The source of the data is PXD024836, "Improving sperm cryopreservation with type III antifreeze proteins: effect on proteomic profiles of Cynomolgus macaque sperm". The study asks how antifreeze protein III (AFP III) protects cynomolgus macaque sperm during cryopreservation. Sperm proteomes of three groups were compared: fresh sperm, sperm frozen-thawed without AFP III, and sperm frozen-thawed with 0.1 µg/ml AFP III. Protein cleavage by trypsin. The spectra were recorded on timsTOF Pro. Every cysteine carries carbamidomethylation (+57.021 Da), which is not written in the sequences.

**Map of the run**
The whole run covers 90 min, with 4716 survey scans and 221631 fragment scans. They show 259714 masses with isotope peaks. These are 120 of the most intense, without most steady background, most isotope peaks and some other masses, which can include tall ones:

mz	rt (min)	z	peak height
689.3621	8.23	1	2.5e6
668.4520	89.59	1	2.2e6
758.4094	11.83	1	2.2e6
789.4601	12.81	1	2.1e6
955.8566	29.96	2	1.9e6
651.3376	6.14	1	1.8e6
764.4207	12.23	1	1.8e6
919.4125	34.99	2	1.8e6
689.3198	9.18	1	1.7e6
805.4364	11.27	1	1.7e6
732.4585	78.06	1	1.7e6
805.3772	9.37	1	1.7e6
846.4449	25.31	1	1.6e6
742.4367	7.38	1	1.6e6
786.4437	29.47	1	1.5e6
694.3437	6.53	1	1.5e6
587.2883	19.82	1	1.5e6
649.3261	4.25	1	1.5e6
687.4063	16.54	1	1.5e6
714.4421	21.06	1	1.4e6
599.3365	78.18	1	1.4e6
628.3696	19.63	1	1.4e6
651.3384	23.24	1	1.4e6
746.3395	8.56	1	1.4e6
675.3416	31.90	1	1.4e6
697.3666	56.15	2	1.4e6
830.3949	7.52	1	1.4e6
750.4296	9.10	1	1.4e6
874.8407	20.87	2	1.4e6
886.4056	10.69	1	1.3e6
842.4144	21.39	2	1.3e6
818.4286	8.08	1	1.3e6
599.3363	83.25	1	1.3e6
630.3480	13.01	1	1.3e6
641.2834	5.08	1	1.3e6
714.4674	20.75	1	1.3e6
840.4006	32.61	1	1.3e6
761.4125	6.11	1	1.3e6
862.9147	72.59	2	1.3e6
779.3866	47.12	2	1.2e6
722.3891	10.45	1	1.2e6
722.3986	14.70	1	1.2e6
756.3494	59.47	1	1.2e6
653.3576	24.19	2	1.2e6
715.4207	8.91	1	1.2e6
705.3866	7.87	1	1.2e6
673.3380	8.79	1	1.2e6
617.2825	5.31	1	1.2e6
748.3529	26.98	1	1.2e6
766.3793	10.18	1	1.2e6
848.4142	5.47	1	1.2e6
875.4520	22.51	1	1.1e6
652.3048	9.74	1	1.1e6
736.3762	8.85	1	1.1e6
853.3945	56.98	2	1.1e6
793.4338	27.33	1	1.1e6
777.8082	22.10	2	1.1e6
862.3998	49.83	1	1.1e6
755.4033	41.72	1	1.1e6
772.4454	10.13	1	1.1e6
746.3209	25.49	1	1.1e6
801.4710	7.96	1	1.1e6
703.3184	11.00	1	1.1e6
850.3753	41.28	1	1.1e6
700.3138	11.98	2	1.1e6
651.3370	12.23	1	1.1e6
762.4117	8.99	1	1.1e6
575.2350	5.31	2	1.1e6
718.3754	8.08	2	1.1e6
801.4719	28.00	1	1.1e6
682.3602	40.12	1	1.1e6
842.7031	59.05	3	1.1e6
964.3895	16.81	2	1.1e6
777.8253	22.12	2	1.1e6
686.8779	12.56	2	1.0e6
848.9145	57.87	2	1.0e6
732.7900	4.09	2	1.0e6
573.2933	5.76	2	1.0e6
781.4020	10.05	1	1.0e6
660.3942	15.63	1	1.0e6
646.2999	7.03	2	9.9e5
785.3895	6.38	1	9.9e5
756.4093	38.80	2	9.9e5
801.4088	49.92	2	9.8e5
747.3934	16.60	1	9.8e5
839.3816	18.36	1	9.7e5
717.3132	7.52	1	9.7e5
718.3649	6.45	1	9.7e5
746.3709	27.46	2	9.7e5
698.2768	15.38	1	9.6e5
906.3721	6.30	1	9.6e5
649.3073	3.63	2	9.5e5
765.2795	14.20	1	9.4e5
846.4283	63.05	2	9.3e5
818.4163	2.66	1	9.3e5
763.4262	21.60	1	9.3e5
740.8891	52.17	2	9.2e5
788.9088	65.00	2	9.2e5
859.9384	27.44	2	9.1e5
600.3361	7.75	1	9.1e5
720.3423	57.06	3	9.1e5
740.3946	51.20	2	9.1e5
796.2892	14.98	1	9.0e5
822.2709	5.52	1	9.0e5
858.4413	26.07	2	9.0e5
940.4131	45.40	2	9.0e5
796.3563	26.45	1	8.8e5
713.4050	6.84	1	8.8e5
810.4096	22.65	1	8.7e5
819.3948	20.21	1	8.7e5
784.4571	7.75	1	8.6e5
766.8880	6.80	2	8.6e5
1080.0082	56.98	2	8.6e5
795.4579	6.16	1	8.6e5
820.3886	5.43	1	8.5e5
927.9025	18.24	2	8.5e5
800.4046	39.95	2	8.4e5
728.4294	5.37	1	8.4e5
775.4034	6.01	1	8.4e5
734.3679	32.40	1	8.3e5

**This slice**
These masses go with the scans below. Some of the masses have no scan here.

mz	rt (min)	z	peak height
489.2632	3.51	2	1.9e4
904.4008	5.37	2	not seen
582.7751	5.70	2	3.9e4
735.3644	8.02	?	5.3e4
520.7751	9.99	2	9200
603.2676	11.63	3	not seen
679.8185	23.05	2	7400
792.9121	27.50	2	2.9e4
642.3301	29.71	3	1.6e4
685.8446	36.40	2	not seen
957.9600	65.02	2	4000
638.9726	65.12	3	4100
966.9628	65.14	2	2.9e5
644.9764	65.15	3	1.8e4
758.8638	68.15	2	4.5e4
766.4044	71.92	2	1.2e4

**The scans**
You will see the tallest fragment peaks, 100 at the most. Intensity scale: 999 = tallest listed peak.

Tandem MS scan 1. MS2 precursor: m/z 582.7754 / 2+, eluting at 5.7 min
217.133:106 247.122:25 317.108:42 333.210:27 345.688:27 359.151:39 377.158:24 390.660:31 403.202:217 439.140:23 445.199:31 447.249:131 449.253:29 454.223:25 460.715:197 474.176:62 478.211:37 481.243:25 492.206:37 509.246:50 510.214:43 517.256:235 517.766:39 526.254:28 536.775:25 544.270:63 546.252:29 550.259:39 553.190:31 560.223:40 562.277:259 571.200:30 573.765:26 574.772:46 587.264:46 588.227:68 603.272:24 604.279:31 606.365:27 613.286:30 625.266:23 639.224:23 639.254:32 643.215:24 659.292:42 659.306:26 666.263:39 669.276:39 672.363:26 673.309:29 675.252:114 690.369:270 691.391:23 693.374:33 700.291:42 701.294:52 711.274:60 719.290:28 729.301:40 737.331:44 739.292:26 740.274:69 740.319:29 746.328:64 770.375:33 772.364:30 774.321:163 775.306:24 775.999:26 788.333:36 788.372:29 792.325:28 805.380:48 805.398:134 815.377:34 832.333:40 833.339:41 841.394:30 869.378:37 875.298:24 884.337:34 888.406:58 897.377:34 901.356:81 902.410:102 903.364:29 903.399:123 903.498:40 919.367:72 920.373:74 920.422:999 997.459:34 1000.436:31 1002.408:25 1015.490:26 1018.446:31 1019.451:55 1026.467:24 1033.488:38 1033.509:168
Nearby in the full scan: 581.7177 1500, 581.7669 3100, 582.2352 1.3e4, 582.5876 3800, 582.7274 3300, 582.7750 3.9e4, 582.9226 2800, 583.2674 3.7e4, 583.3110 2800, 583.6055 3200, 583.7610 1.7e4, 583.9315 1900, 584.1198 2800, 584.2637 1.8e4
Top hit: MLDDKDNSVK
How sure: almost certain, 99%
Matched peaks: y8+ = 920.422, y6+ = 690.369, y5+ = 562.277, y9++ = 517.256, y7++ = 403.202, y8++ = 460.715, y9+ = 1033.509, y7+ = 805.398, y4+ = 447.249, y8-NH3+ = 903.399, a2+ = 217.133, y8-H2O+ = 902.410, b8-H2O+ = 901.356, b8+ isotope = 920.373, b8+ = 919.367, y5-H2O+ = 544.270, int(DDKD) = 474.176, int(DNS) = 317.108, b6-H2O+ = 700.291, b7+ isotope = 833.339, b7+ = 832.333, int(DDK) = 359.151, b9+ = 1018.446, b9-H2O+ = 1000.436, int(KDNS) = 445.199, y7-NH3+ = 788.372, y3+ = 333.210, y6++ = 345.688, y6-H2O+ = 672.363, y9-H2O+ = 1015.490, precursor-H2O++ = 573.765, b5+ = 603.272

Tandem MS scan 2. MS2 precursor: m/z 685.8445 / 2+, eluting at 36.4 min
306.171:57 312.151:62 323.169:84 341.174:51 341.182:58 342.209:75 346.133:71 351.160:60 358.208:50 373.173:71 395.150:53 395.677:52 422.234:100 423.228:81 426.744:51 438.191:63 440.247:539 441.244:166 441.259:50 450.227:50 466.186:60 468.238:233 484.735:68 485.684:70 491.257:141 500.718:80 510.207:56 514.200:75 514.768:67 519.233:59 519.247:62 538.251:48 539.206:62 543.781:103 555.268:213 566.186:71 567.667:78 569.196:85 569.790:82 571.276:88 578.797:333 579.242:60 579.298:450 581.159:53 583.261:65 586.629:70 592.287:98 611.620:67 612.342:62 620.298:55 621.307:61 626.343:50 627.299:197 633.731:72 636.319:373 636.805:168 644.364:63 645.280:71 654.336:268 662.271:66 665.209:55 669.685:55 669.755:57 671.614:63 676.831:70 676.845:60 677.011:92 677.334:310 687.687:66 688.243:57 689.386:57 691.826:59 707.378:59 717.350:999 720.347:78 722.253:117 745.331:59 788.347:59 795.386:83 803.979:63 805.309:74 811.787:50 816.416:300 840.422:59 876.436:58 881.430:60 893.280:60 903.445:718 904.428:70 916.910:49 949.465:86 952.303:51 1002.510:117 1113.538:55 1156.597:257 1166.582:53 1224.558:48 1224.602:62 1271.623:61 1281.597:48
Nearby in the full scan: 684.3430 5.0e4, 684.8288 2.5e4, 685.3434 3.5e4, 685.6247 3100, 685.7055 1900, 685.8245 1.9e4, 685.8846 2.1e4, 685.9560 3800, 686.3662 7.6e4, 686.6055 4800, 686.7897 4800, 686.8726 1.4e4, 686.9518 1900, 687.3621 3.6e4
Top hit: VDAT(-h2o)VSVPESWAK
How sure: highly likely, 85%
Matched peaks: y6+ = 717.350, y8+ = 903.445, a5+ = 440.247, y11++ isotope = 579.298, y12++ = 636.319, y11++ = 578.797, precursor-NH3++ = 677.334, y7+ = 816.416, b7+ = 654.336, y11+ = 1156.597, b5+ = 468.238, b6+ = 555.268, y12-H2O++ = 627.299, y4+ = 491.257, y9+ = 1002.510, b10-H2O+ = 949.465, y11-H2O++ = 569.790, b12+ = 1224.602, y12+ = 1271.623, b4-H2O+ = 351.160, precursor-H2O++ = 676.845, y5+ = 620.298, a7+ = 626.343, b5-H2O+ = 450.227

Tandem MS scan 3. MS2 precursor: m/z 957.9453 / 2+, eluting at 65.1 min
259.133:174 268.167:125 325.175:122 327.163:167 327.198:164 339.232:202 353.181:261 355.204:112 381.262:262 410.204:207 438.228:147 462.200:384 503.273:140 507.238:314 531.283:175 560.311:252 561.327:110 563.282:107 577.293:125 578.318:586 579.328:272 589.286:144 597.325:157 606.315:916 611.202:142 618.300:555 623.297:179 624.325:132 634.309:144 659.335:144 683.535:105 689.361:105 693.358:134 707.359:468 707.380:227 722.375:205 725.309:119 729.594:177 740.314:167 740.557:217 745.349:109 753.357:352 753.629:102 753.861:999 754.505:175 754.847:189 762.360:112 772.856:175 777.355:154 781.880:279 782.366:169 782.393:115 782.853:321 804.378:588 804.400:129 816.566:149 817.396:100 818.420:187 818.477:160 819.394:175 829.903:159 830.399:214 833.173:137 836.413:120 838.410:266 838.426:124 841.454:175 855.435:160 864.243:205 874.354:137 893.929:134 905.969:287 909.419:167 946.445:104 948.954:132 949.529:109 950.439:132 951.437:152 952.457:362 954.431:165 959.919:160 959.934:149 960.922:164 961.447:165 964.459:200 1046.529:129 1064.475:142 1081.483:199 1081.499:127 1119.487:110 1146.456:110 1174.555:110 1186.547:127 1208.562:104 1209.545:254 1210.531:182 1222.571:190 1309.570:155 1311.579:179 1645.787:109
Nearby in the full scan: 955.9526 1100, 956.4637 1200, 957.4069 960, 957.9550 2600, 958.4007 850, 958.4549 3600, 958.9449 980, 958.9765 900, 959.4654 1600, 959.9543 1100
Top hit: (pyro)-EQLGPVTQEFWDNLEK
How sure: about even, 40%
Matched peaks: b6+ = 606.315, y6+ = 804.378, y5+ = 618.300, y12++ = 753.357, y13++ = 781.880, b3+ = 353.181, b7+ = 707.380, y14-NH3++ isotope = 830.399, b4+ = 410.204, b9+ = 964.459, b8-NH3+ = 818.420, y13-H2O++ = 772.856, y2-NH3+ = 259.133, y14-NH3++ = 829.903, y10+ = 1309.570, y7+ = 951.437, b6-NH3+ = 589.286, y4+ = 503.273, y15-NH3++ = 893.929, precursor-H2O++ = 948.954, y14++ = 838.426, b7-H2O+ = 689.361, b9-H2O+ = 946.445, y9+ = 1208.562

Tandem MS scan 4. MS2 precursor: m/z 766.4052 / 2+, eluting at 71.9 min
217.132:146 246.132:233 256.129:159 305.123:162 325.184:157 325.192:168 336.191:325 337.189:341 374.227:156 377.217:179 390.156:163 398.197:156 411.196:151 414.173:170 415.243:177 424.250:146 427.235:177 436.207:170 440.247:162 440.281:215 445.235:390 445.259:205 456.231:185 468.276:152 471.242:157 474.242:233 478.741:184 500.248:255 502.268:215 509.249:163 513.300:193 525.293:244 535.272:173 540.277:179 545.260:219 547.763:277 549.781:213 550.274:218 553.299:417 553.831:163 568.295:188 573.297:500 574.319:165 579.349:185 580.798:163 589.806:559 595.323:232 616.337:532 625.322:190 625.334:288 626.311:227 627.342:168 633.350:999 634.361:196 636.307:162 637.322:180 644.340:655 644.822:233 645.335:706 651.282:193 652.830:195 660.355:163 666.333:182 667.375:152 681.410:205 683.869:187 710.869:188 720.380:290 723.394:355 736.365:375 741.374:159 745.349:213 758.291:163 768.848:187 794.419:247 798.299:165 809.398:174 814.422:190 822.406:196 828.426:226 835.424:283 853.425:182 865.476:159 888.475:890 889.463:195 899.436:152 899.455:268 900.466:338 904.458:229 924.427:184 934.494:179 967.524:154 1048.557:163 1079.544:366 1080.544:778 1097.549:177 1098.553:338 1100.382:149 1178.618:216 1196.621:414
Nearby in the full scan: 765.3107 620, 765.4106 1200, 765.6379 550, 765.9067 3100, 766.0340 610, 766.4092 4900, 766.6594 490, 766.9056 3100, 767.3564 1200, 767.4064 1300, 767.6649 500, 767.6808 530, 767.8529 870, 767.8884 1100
Top hit: MIVTGAAPASPTVLGF
How sure: highly likely, 90%
Matched peaks: y6+ = 633.350, y9+ = 888.475, b7+ = 644.340, a7+ = 616.337, b6+ = 573.297, b13+ = 1196.621, b4+ = 445.235, b12-H2O+ = 1079.544, b8-H2O+ = 723.394, y3+ = 336.191, y7+ = 720.380, b10+ = 899.455, b9-H2O+ = 794.419, b13-H2O+ = 1178.618, b5+ = 502.268, b4-H2O+ = 427.235, b12+ = 1097.549, b8+ = 741.374, int(PTVLG) = 468.276, a2+ = 217.132

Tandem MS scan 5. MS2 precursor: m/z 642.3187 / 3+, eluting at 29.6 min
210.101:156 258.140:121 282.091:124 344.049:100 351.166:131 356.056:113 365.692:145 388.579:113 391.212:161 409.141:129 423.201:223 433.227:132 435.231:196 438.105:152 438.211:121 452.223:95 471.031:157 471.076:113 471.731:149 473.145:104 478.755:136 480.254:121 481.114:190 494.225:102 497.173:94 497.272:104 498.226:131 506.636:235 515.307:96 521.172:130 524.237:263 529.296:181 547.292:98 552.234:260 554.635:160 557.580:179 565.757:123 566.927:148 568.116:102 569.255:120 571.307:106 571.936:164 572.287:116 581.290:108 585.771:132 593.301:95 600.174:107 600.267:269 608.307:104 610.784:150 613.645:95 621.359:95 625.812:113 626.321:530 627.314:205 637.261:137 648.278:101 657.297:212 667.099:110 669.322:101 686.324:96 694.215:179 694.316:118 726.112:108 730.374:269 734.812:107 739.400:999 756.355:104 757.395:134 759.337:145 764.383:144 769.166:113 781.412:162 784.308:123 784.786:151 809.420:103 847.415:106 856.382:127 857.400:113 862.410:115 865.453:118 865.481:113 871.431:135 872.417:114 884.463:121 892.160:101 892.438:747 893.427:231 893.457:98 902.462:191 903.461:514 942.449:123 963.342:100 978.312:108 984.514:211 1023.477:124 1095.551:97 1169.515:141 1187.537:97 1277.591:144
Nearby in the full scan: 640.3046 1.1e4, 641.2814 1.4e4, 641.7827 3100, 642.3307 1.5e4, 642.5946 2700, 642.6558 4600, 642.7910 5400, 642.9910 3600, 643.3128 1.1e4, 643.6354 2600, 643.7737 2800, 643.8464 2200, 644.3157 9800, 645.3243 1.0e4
Top hit: LVAHDIDQMYLENHVK
How sure: highly likely, 90%
Matched peaks: y6+ = 739.400, b8+ = 892.438, y5+ = 626.321, y7+ = 902.462, b7+ = 764.383, b10-NH3+ = 1169.515, b9+ = 1023.477, b8-NH3++ = 438.211, y4-NH3+ = 480.254, y7-H2O+ = 884.463, y9++ = 581.290, y4+ = 497.272, y5-H2O+ = 608.307, y11-H2O++ = 686.324

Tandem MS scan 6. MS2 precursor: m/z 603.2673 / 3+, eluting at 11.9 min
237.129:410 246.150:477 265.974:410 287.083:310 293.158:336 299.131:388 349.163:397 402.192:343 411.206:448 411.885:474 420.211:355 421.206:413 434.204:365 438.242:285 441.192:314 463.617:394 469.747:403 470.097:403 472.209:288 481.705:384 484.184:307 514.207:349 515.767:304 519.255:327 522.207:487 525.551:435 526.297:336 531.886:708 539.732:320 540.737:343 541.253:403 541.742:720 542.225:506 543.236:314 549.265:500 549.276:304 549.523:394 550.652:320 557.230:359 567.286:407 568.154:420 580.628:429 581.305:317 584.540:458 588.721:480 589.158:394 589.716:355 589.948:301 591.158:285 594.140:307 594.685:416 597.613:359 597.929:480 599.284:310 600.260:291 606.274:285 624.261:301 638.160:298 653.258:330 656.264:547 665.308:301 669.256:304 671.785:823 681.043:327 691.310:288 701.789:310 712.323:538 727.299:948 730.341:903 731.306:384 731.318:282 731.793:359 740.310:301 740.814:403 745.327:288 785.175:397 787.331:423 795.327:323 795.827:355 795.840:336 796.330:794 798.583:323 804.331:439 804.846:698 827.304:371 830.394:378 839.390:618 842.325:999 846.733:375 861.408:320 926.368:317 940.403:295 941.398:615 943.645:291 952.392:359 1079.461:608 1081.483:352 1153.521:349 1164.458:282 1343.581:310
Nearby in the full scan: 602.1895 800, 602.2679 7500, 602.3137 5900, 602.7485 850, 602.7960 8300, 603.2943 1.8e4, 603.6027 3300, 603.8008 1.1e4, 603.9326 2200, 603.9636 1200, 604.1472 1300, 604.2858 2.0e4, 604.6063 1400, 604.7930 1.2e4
Top hit: SIQHTYHVDANDHDR
How sure: almost certain, 99%
Matched peaks: y7+ = 842.325, y6+ = 727.299, b6+ = 730.341, y11++ = 671.785, y8+ = 941.398, y5+ = 656.264, b6-H2O+ = 712.323, y4+ = 542.225, y13++ = 804.331, b5+ = 567.286, b9++ = 541.253, y12++ isotope = 740.814, b7++ = 434.204, y12-NH3++ = 731.793, y13-H2O++ isotope = 795.827, b9+ = 1081.483, y13-NH3++ = 795.840, y13-H2O++ = 795.327, y9++ = 539.732, b5-H2O+ = 549.276, y12++ = 740.310, b12++ = 691.310, y12-H2O++ = 731.318

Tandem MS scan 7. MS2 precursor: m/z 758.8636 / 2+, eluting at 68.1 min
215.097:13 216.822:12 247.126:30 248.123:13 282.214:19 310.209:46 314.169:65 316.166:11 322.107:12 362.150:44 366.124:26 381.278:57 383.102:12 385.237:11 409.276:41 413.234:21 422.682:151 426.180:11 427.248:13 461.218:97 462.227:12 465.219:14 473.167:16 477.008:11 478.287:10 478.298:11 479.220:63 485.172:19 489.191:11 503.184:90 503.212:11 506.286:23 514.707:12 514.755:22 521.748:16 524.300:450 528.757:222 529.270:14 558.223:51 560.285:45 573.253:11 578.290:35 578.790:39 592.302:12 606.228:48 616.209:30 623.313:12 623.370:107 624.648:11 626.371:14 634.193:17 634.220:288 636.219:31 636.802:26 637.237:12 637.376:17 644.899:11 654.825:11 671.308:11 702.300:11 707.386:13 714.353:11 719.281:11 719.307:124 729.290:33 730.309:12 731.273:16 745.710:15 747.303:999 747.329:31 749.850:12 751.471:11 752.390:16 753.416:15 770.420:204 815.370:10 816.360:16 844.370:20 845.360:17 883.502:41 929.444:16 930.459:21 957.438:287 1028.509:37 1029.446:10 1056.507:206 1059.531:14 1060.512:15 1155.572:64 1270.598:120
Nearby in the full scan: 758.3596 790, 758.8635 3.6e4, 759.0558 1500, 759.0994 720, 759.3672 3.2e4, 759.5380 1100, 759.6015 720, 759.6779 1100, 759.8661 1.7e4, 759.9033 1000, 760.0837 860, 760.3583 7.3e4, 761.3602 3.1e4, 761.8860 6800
Top hit: HSDYMIPLVVDVE
How sure: almost certain, 99%
Matched peaks: b6+ = 747.303, int(PLVVD) = 524.300, b5+ = 634.220, b8+ = 957.438, b9++ = 528.757, b9+ = 1056.507, y7+ = 770.420, b7++ = 422.682, a6+ = 719.307, b11+ = 1270.598, int(PLVVDV) = 623.370, y4+ = 461.218, b4+ = 503.184, int(VVD) = 314.169, b10+ = 1155.572, b8++ = 479.220, a5+ = 606.228, int(PLV) = 310.209, y5+ = 560.285, y3+ = 362.150, int(PLVV) = 409.276, y8+ = 883.502, b10++ isotope = 578.790, a9+ = 1028.509, b10++ = 578.290, b6-H2O+ = 729.290, y2+ = 247.126, b5-H2O+ = 616.209, int(SDY) = 366.124, int(VVDV) = 413.234, b4-H2O+ = 485.172, a8+ = 929.444, int(LVVD) = 427.248, b3-H2O+ = 322.107, precursor-H2O++ = 749.850

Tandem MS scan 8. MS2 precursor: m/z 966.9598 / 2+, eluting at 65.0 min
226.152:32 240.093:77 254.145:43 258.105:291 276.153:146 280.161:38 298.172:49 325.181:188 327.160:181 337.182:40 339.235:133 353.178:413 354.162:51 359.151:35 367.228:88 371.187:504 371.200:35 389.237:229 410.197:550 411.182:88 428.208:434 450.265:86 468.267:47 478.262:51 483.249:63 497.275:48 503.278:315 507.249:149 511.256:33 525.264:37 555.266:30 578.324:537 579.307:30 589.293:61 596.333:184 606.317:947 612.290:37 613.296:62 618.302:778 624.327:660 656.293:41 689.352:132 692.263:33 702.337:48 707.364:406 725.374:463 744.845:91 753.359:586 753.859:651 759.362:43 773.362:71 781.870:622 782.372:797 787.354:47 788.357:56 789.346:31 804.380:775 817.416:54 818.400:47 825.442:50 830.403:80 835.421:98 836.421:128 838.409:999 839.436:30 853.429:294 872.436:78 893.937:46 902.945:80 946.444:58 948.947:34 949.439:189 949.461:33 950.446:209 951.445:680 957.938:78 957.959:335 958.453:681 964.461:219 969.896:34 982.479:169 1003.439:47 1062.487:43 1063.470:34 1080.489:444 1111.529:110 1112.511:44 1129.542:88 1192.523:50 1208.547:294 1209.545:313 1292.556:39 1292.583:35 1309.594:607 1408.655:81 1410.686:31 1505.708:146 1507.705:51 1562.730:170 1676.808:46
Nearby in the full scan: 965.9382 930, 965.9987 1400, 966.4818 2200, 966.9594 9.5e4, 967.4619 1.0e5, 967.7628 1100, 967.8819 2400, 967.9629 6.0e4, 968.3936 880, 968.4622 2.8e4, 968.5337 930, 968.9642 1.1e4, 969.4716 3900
Top hit: EQLGPVTQEFWDNLEK
How sure: almost certain, 99%
Matched peaks: y14++ = 838.409, b6-H2O+ = 606.317, y13++ isotope = 782.372, y5+ = 618.302, y6+ = 804.380, precursor-NH3++ = 958.453, y7+ = 951.445, b6+ = 624.327, y12++ isotope = 753.859, y13++ = 781.870, y10+ = 1309.594, y12++ = 753.359, b4-H2O+ = 410.197, b3+ = 371.187, b7+ = 725.374, y8+ = 1080.489, b4+ = 428.208, b3-H2O+ = 353.178, b7-H2O+ = 707.364, precursor-H2O++ = 957.959, y4+ = 503.278, y9+ isotope = 1209.545, y9+ = 1208.547, b8+ = 853.429, b2+ = 258.105, y3+ = 389.237, b9-H2O+ = 964.461, a6+ = 596.333, y13+ = 1562.730, b9+ = 982.479, b5-H2O+ = 507.249, y2+ = 276.153, y12+ = 1505.708, b10-H2O+ = 1111.529, b8-H2O+ = 835.421, y12-NH3++ = 744.845, int(LGPV) = 367.228, b4-NH3+ = 411.182, b10+ = 1129.542, y11+ = 1408.655, b2-H2O+ = 240.093, y13-NH3++ = 773.362, b3-NH3+ = 354.162, a8+ = 825.442, int(PVT) = 298.172, int(PVTQEF) = 702.337, y6-NH3+ = 787.354, b10-NH3+ = 1112.511, int(GPV) = 254.145, y8-H2O+ = 1062.487, y10-NH3+ = 1292.556, int(PVT-H2O) = 280.161, b5+ = 525.264, int(TQE) = 359.151, y8-NH3+ = 1063.470

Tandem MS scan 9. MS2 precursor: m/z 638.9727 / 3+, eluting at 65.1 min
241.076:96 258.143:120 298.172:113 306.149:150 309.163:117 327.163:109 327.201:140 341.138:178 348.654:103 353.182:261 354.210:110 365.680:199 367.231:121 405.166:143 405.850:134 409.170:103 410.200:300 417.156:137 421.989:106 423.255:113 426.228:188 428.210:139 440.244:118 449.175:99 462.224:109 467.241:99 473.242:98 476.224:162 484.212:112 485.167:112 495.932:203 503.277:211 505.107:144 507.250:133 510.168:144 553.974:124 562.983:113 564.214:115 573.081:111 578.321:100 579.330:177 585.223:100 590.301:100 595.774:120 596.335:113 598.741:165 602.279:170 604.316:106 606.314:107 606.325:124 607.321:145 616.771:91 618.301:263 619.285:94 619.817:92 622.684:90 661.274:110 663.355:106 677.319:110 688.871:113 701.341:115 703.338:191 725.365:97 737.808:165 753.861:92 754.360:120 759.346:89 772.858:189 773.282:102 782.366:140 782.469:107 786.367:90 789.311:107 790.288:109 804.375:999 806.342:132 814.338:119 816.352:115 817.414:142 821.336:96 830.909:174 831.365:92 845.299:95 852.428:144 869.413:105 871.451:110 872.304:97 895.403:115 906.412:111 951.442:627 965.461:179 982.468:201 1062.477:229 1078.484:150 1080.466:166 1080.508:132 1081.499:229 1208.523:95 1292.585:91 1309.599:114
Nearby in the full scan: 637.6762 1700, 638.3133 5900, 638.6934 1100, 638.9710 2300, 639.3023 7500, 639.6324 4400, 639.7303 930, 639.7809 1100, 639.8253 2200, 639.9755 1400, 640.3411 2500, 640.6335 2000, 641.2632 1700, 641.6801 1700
Top hit: (pyro)-EQLGPVTQEFWDNLEK
How sure: less likely, 25%
Matched peaks: y6+ = 804.375, y7+ = 951.442, b4+ = 410.200, y5+ = 618.301, b3+ = 353.182, y8-H2O+ = 1062.477, y4+ = 503.277, y13-H2O++ = 772.858, int(PVTQ) = 426.228, y7++ = 476.224, b8-H2O+ = 817.414, b5+ = 507.250, y8+ = 1080.508, b6+ = 606.325, int(LGPV) = 367.231, y2-H2O+ = 258.143, y9-H2O++ = 595.774, y10+ = 1309.599, int(PVT) = 298.172, a6+ = 578.321, int(FWD) = 449.175, y9+ = 1208.523, y10-NH3+ = 1292.585, y6-H2O+ = 786.367

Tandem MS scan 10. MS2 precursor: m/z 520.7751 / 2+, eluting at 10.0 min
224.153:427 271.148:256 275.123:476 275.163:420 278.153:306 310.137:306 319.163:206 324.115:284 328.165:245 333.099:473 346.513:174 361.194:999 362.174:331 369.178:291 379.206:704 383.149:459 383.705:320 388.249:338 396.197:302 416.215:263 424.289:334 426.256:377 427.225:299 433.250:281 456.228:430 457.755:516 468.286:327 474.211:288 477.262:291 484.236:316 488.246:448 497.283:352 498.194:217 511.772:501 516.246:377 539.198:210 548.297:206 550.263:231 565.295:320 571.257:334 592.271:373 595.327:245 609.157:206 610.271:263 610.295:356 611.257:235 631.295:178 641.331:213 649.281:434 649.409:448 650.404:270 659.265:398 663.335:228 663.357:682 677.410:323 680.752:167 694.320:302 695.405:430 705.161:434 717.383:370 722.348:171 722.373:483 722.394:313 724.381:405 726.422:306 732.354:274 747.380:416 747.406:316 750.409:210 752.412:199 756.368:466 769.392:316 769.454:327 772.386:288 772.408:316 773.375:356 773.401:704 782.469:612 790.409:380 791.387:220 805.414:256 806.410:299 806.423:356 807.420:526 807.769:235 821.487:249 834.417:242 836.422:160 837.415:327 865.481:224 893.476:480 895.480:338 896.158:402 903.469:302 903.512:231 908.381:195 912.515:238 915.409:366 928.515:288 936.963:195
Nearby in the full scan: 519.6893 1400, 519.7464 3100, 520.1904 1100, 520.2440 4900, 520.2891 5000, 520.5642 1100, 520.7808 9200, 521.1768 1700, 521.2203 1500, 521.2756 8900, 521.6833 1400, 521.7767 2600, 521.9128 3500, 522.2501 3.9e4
Top hit: HLQPFVN(deam)GK
How sure: less likely, 30%
Matched peaks: b3-H2O+ = 361.194, b3+ = 379.206, precursor-H2O++ = 511.772, y7+ = 790.409, y7-NH3+ = 773.375, b3-NH3+ = 362.174, b7+ = 837.415, y5+ = 565.295, b6+ = 722.394, y3+ = 319.163

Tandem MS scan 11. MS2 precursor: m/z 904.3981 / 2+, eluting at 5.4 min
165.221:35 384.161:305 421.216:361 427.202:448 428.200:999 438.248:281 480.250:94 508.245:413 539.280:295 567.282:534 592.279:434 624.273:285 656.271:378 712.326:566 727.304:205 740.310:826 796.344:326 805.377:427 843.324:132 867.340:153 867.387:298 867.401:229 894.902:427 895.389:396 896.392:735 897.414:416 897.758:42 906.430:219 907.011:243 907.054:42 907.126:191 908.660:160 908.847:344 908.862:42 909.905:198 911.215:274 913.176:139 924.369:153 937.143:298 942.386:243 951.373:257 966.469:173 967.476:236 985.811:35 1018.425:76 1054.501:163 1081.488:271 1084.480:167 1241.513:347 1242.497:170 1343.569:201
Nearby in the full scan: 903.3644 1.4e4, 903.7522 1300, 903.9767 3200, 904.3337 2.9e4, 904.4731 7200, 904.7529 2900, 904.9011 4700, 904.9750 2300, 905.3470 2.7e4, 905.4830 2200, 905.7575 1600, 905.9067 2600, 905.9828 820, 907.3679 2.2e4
The same neutral mass as scan 6, in a different charge state, but 7 min earlier. Recurring here: scan 6's b5+, b9+, y5+, y6+ and y12++.
Top hit: SIQHTYHVDANDHDR
How sure: almost certain, 99%
Matched peaks: y12++ = 740.310, b6-H2O+ = 712.326, b5+ = 567.282, y3+ = 427.202, precursor-H2O++ = 895.389, y5+ = 656.271, y10+ = 1241.513, b9+ = 1081.488, b7+ = 867.401, y6+ = 727.304, b8+ = 966.469, y8-NH3+ = 924.369, int(IQHT) = 480.250

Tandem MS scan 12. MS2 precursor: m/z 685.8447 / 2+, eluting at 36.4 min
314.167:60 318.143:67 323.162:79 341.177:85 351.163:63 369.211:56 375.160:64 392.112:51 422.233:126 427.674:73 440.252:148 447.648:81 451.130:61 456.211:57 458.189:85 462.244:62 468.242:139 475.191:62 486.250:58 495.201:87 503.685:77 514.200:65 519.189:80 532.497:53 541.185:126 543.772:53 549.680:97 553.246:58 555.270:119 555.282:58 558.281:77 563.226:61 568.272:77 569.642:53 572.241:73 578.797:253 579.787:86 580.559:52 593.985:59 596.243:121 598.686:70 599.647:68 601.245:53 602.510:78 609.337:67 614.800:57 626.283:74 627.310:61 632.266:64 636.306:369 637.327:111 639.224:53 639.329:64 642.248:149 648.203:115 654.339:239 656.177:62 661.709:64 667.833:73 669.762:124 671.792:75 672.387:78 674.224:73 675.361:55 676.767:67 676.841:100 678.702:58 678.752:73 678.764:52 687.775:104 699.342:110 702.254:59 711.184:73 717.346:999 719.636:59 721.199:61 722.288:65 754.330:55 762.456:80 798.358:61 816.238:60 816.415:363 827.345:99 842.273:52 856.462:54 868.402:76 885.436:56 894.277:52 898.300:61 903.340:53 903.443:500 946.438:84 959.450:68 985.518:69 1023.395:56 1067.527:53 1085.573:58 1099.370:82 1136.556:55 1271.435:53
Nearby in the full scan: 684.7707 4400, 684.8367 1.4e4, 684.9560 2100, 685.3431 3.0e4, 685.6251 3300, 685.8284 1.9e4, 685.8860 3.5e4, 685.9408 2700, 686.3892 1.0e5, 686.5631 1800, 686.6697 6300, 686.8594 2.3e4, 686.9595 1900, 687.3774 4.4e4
Same precursor as scan 2 and at about the same time. The peaks in common include that scan's b5+, b6+, b7+, y6+, y7+, y8+, y11++ and y12++.
Top hit: VDAT(-h2o)VSVPESWAK
How sure: more likely than not, 80%
Other candidates: VD(-h2o)ATVSVPESWAK (less likely, 10%)
The peaks do not settle the modification site.
Matched peaks (best match): y6+ = 717.346, y8+ = 903.443, y12++ = 636.306, y7+ = 816.415, y11++ = 578.797, b7+ = 654.339, b5+ = 468.242, y6-H2O+ = 699.342, precursor-H2O++ = 676.841, int(AT(-h2o)VS) = 341.177, b4-H2O+ = 351.163, y12-H2O++ = 627.310, b6+ = 555.282, y10+ = 1085.573, int(T(-h2o)VSV) = 369.211, y8-H2O+ = 885.436, y10-H2O+ = 1067.527

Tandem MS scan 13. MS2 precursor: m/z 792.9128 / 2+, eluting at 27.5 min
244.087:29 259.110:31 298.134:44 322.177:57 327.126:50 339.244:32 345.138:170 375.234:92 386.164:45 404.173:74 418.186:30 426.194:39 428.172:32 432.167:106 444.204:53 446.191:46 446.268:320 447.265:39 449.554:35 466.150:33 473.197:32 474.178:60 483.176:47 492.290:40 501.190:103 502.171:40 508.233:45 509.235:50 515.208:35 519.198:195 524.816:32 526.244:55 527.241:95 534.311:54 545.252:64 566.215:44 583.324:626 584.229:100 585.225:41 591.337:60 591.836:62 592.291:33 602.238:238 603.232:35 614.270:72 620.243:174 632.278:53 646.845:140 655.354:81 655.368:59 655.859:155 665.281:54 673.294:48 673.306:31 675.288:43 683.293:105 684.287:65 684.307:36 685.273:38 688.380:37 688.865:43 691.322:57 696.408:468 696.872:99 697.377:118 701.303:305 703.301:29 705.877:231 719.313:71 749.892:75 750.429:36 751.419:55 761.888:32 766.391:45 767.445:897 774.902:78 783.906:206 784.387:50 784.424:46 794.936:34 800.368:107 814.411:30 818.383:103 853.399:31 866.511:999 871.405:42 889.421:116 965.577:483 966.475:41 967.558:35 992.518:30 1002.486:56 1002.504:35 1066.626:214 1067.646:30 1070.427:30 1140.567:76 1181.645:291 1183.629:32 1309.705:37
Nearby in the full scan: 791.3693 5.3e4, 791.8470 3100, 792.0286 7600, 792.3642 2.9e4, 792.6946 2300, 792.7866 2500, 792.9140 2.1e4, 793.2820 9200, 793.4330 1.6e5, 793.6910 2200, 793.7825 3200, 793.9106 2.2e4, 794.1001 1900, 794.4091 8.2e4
Top hit: SSTQDTVVALHALSR
How sure: almost certain, 99%
Matched peaks: y8+ = 866.511, y7+ = 767.445, y5+ = 583.324, y9+ = 965.577, y6+ = 696.408, y4+ = 446.268, b7-H2O+ = 701.303, y11+ = 1181.645, b6-H2O+ = 602.238, y13++ = 705.877, y10+ = 1066.626, precursor-H2O++ = 783.906, b5+ = 519.198, b6+ = 620.243, int(TQD) = 345.138, y12-NH3++ = 646.845, y13-NH3++ = 697.377, b9+ = 889.421, b8-H2O+ = 800.368, int(STQD) = 432.167, b8+ = 818.383, b5-H2O+ = 501.190, y13-H2O++ = 696.872, y3+ = 375.234, b4+ = 404.173, b7+ = 719.313, y11++ isotope = 591.836, y11++ = 591.337, y12++ = 655.368, a7+ = 691.322, int(QDTV) = 444.204, int(TQD-H2O) = 327.126, precursor-NH3++ = 784.387, b4-H2O+ = 386.164, b9-H2O+ = 871.405, b5-NH3+ = 502.171, y12+ = 1309.705, y7-NH3+ = 750.429, b10+ = 1002.504, y10-H2O++ = 524.816

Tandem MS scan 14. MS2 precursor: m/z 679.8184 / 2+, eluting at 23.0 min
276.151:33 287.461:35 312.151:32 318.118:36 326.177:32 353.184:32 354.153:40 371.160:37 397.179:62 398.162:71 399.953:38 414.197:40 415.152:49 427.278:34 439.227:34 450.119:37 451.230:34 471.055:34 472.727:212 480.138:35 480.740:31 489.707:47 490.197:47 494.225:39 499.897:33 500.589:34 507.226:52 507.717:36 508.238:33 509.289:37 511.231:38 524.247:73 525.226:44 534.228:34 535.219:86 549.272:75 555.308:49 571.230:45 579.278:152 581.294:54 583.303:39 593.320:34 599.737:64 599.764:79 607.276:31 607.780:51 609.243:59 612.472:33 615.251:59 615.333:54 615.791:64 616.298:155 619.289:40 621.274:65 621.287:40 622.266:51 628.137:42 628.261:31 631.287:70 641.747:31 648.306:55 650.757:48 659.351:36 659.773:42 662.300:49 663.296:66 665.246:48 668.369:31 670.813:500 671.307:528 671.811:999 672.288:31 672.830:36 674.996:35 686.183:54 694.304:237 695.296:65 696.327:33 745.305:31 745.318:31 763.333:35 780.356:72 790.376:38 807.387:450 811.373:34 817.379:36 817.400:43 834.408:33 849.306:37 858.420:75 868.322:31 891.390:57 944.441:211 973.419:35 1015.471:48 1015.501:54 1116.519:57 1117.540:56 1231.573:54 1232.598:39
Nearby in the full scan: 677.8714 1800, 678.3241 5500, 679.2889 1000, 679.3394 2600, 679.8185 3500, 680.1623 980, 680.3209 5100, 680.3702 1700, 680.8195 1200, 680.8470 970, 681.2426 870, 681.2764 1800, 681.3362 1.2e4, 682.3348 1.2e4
Top hit: QNTAHLDQFER
How sure: almost certain, 99%
Matched peaks: precursor-NH3++ = 671.307, precursor-H2O++ = 670.813, y6+ = 807.387, y5+ = 694.304, y7++ = 472.727, y7+ = 944.441, y4+ = 579.278, b5-NH3+ = 535.219, b7+ = 780.356, b4-NH3+ = 398.162, y10++ = 615.791, b4-H2O+ = 397.179, y9+ = 1116.519, b8-NH3+ = 891.390, b6-NH3+ = 648.306, y8+ = 1015.501, y6-NH3+ = 790.376, b7-NH3+ = 763.333, y3+ = 451.230, b5-H2O+ = 534.228, y8++ = 508.238, y10-NH3++ = 607.276

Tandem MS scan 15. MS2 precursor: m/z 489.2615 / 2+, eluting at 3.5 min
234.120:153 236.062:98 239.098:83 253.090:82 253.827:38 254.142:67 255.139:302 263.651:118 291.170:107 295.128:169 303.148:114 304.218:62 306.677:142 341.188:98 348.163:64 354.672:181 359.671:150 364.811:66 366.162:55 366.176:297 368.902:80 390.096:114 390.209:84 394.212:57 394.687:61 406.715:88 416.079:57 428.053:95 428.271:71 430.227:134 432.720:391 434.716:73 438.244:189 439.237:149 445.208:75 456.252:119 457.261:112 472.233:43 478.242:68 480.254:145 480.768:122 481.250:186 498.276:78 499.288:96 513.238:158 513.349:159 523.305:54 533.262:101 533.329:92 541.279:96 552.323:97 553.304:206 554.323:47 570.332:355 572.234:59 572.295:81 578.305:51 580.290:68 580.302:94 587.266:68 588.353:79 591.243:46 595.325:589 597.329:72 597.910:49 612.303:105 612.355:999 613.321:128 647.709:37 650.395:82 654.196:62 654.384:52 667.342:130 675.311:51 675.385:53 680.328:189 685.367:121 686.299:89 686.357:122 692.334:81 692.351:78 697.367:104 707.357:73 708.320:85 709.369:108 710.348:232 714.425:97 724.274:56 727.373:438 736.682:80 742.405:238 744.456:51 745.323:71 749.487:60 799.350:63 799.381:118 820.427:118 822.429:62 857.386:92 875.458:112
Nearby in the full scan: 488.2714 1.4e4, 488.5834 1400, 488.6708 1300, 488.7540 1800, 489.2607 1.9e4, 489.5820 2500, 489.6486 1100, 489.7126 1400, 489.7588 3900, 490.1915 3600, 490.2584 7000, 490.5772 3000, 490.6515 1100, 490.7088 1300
Top hit: LHDPSRPR
How sure: about even, 60%
Matched peaks: y5+ = 612.355, y5-NH3+ = 595.325, y6+ = 727.373, y7++ = 432.720, y2-NH3+ = 255.139, b3+ = 366.176, y6-NH3+ = 710.348, int(PSRP) = 438.244, precursor-H2O++ = 480.254, y5++ = 306.677, y6-H2O+ = 709.369, int(PSR) = 341.188, y4-NH3+ = 498.276, b4-H2O+ = 445.208, y3+ = 428.271, b3-H2O+ = 348.163

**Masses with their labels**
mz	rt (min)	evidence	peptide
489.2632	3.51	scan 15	LHDPSRPR (uncertain)
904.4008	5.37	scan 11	SIQHTYHVDANDHDR
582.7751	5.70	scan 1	MLDDKDNSVK
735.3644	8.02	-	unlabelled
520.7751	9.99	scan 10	HLQPFVN(deam)GK (only a guess)
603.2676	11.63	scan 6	SIQHTYHVDANDHDR
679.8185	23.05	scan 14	QNTAHLDQFER
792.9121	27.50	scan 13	SSTQDTVVALHALSR
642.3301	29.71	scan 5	LVAHDIDQMYLENHVK
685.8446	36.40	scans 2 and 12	VDAT(-h2o)VSVPESWAK
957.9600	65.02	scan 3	(pyro)-EQLGPVTQEFWDNLEK (only a guess)
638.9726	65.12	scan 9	(pyro)-EQLGPVTQEFWDNLEK (only a guess)
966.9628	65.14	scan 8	EQLGPVTQEFWDNLEK
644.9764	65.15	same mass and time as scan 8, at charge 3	EQLGPVTQEFWDNLEK
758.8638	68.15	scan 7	HSDYMIPLVVDVE
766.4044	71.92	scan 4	MIVTGAAPASPTVLGF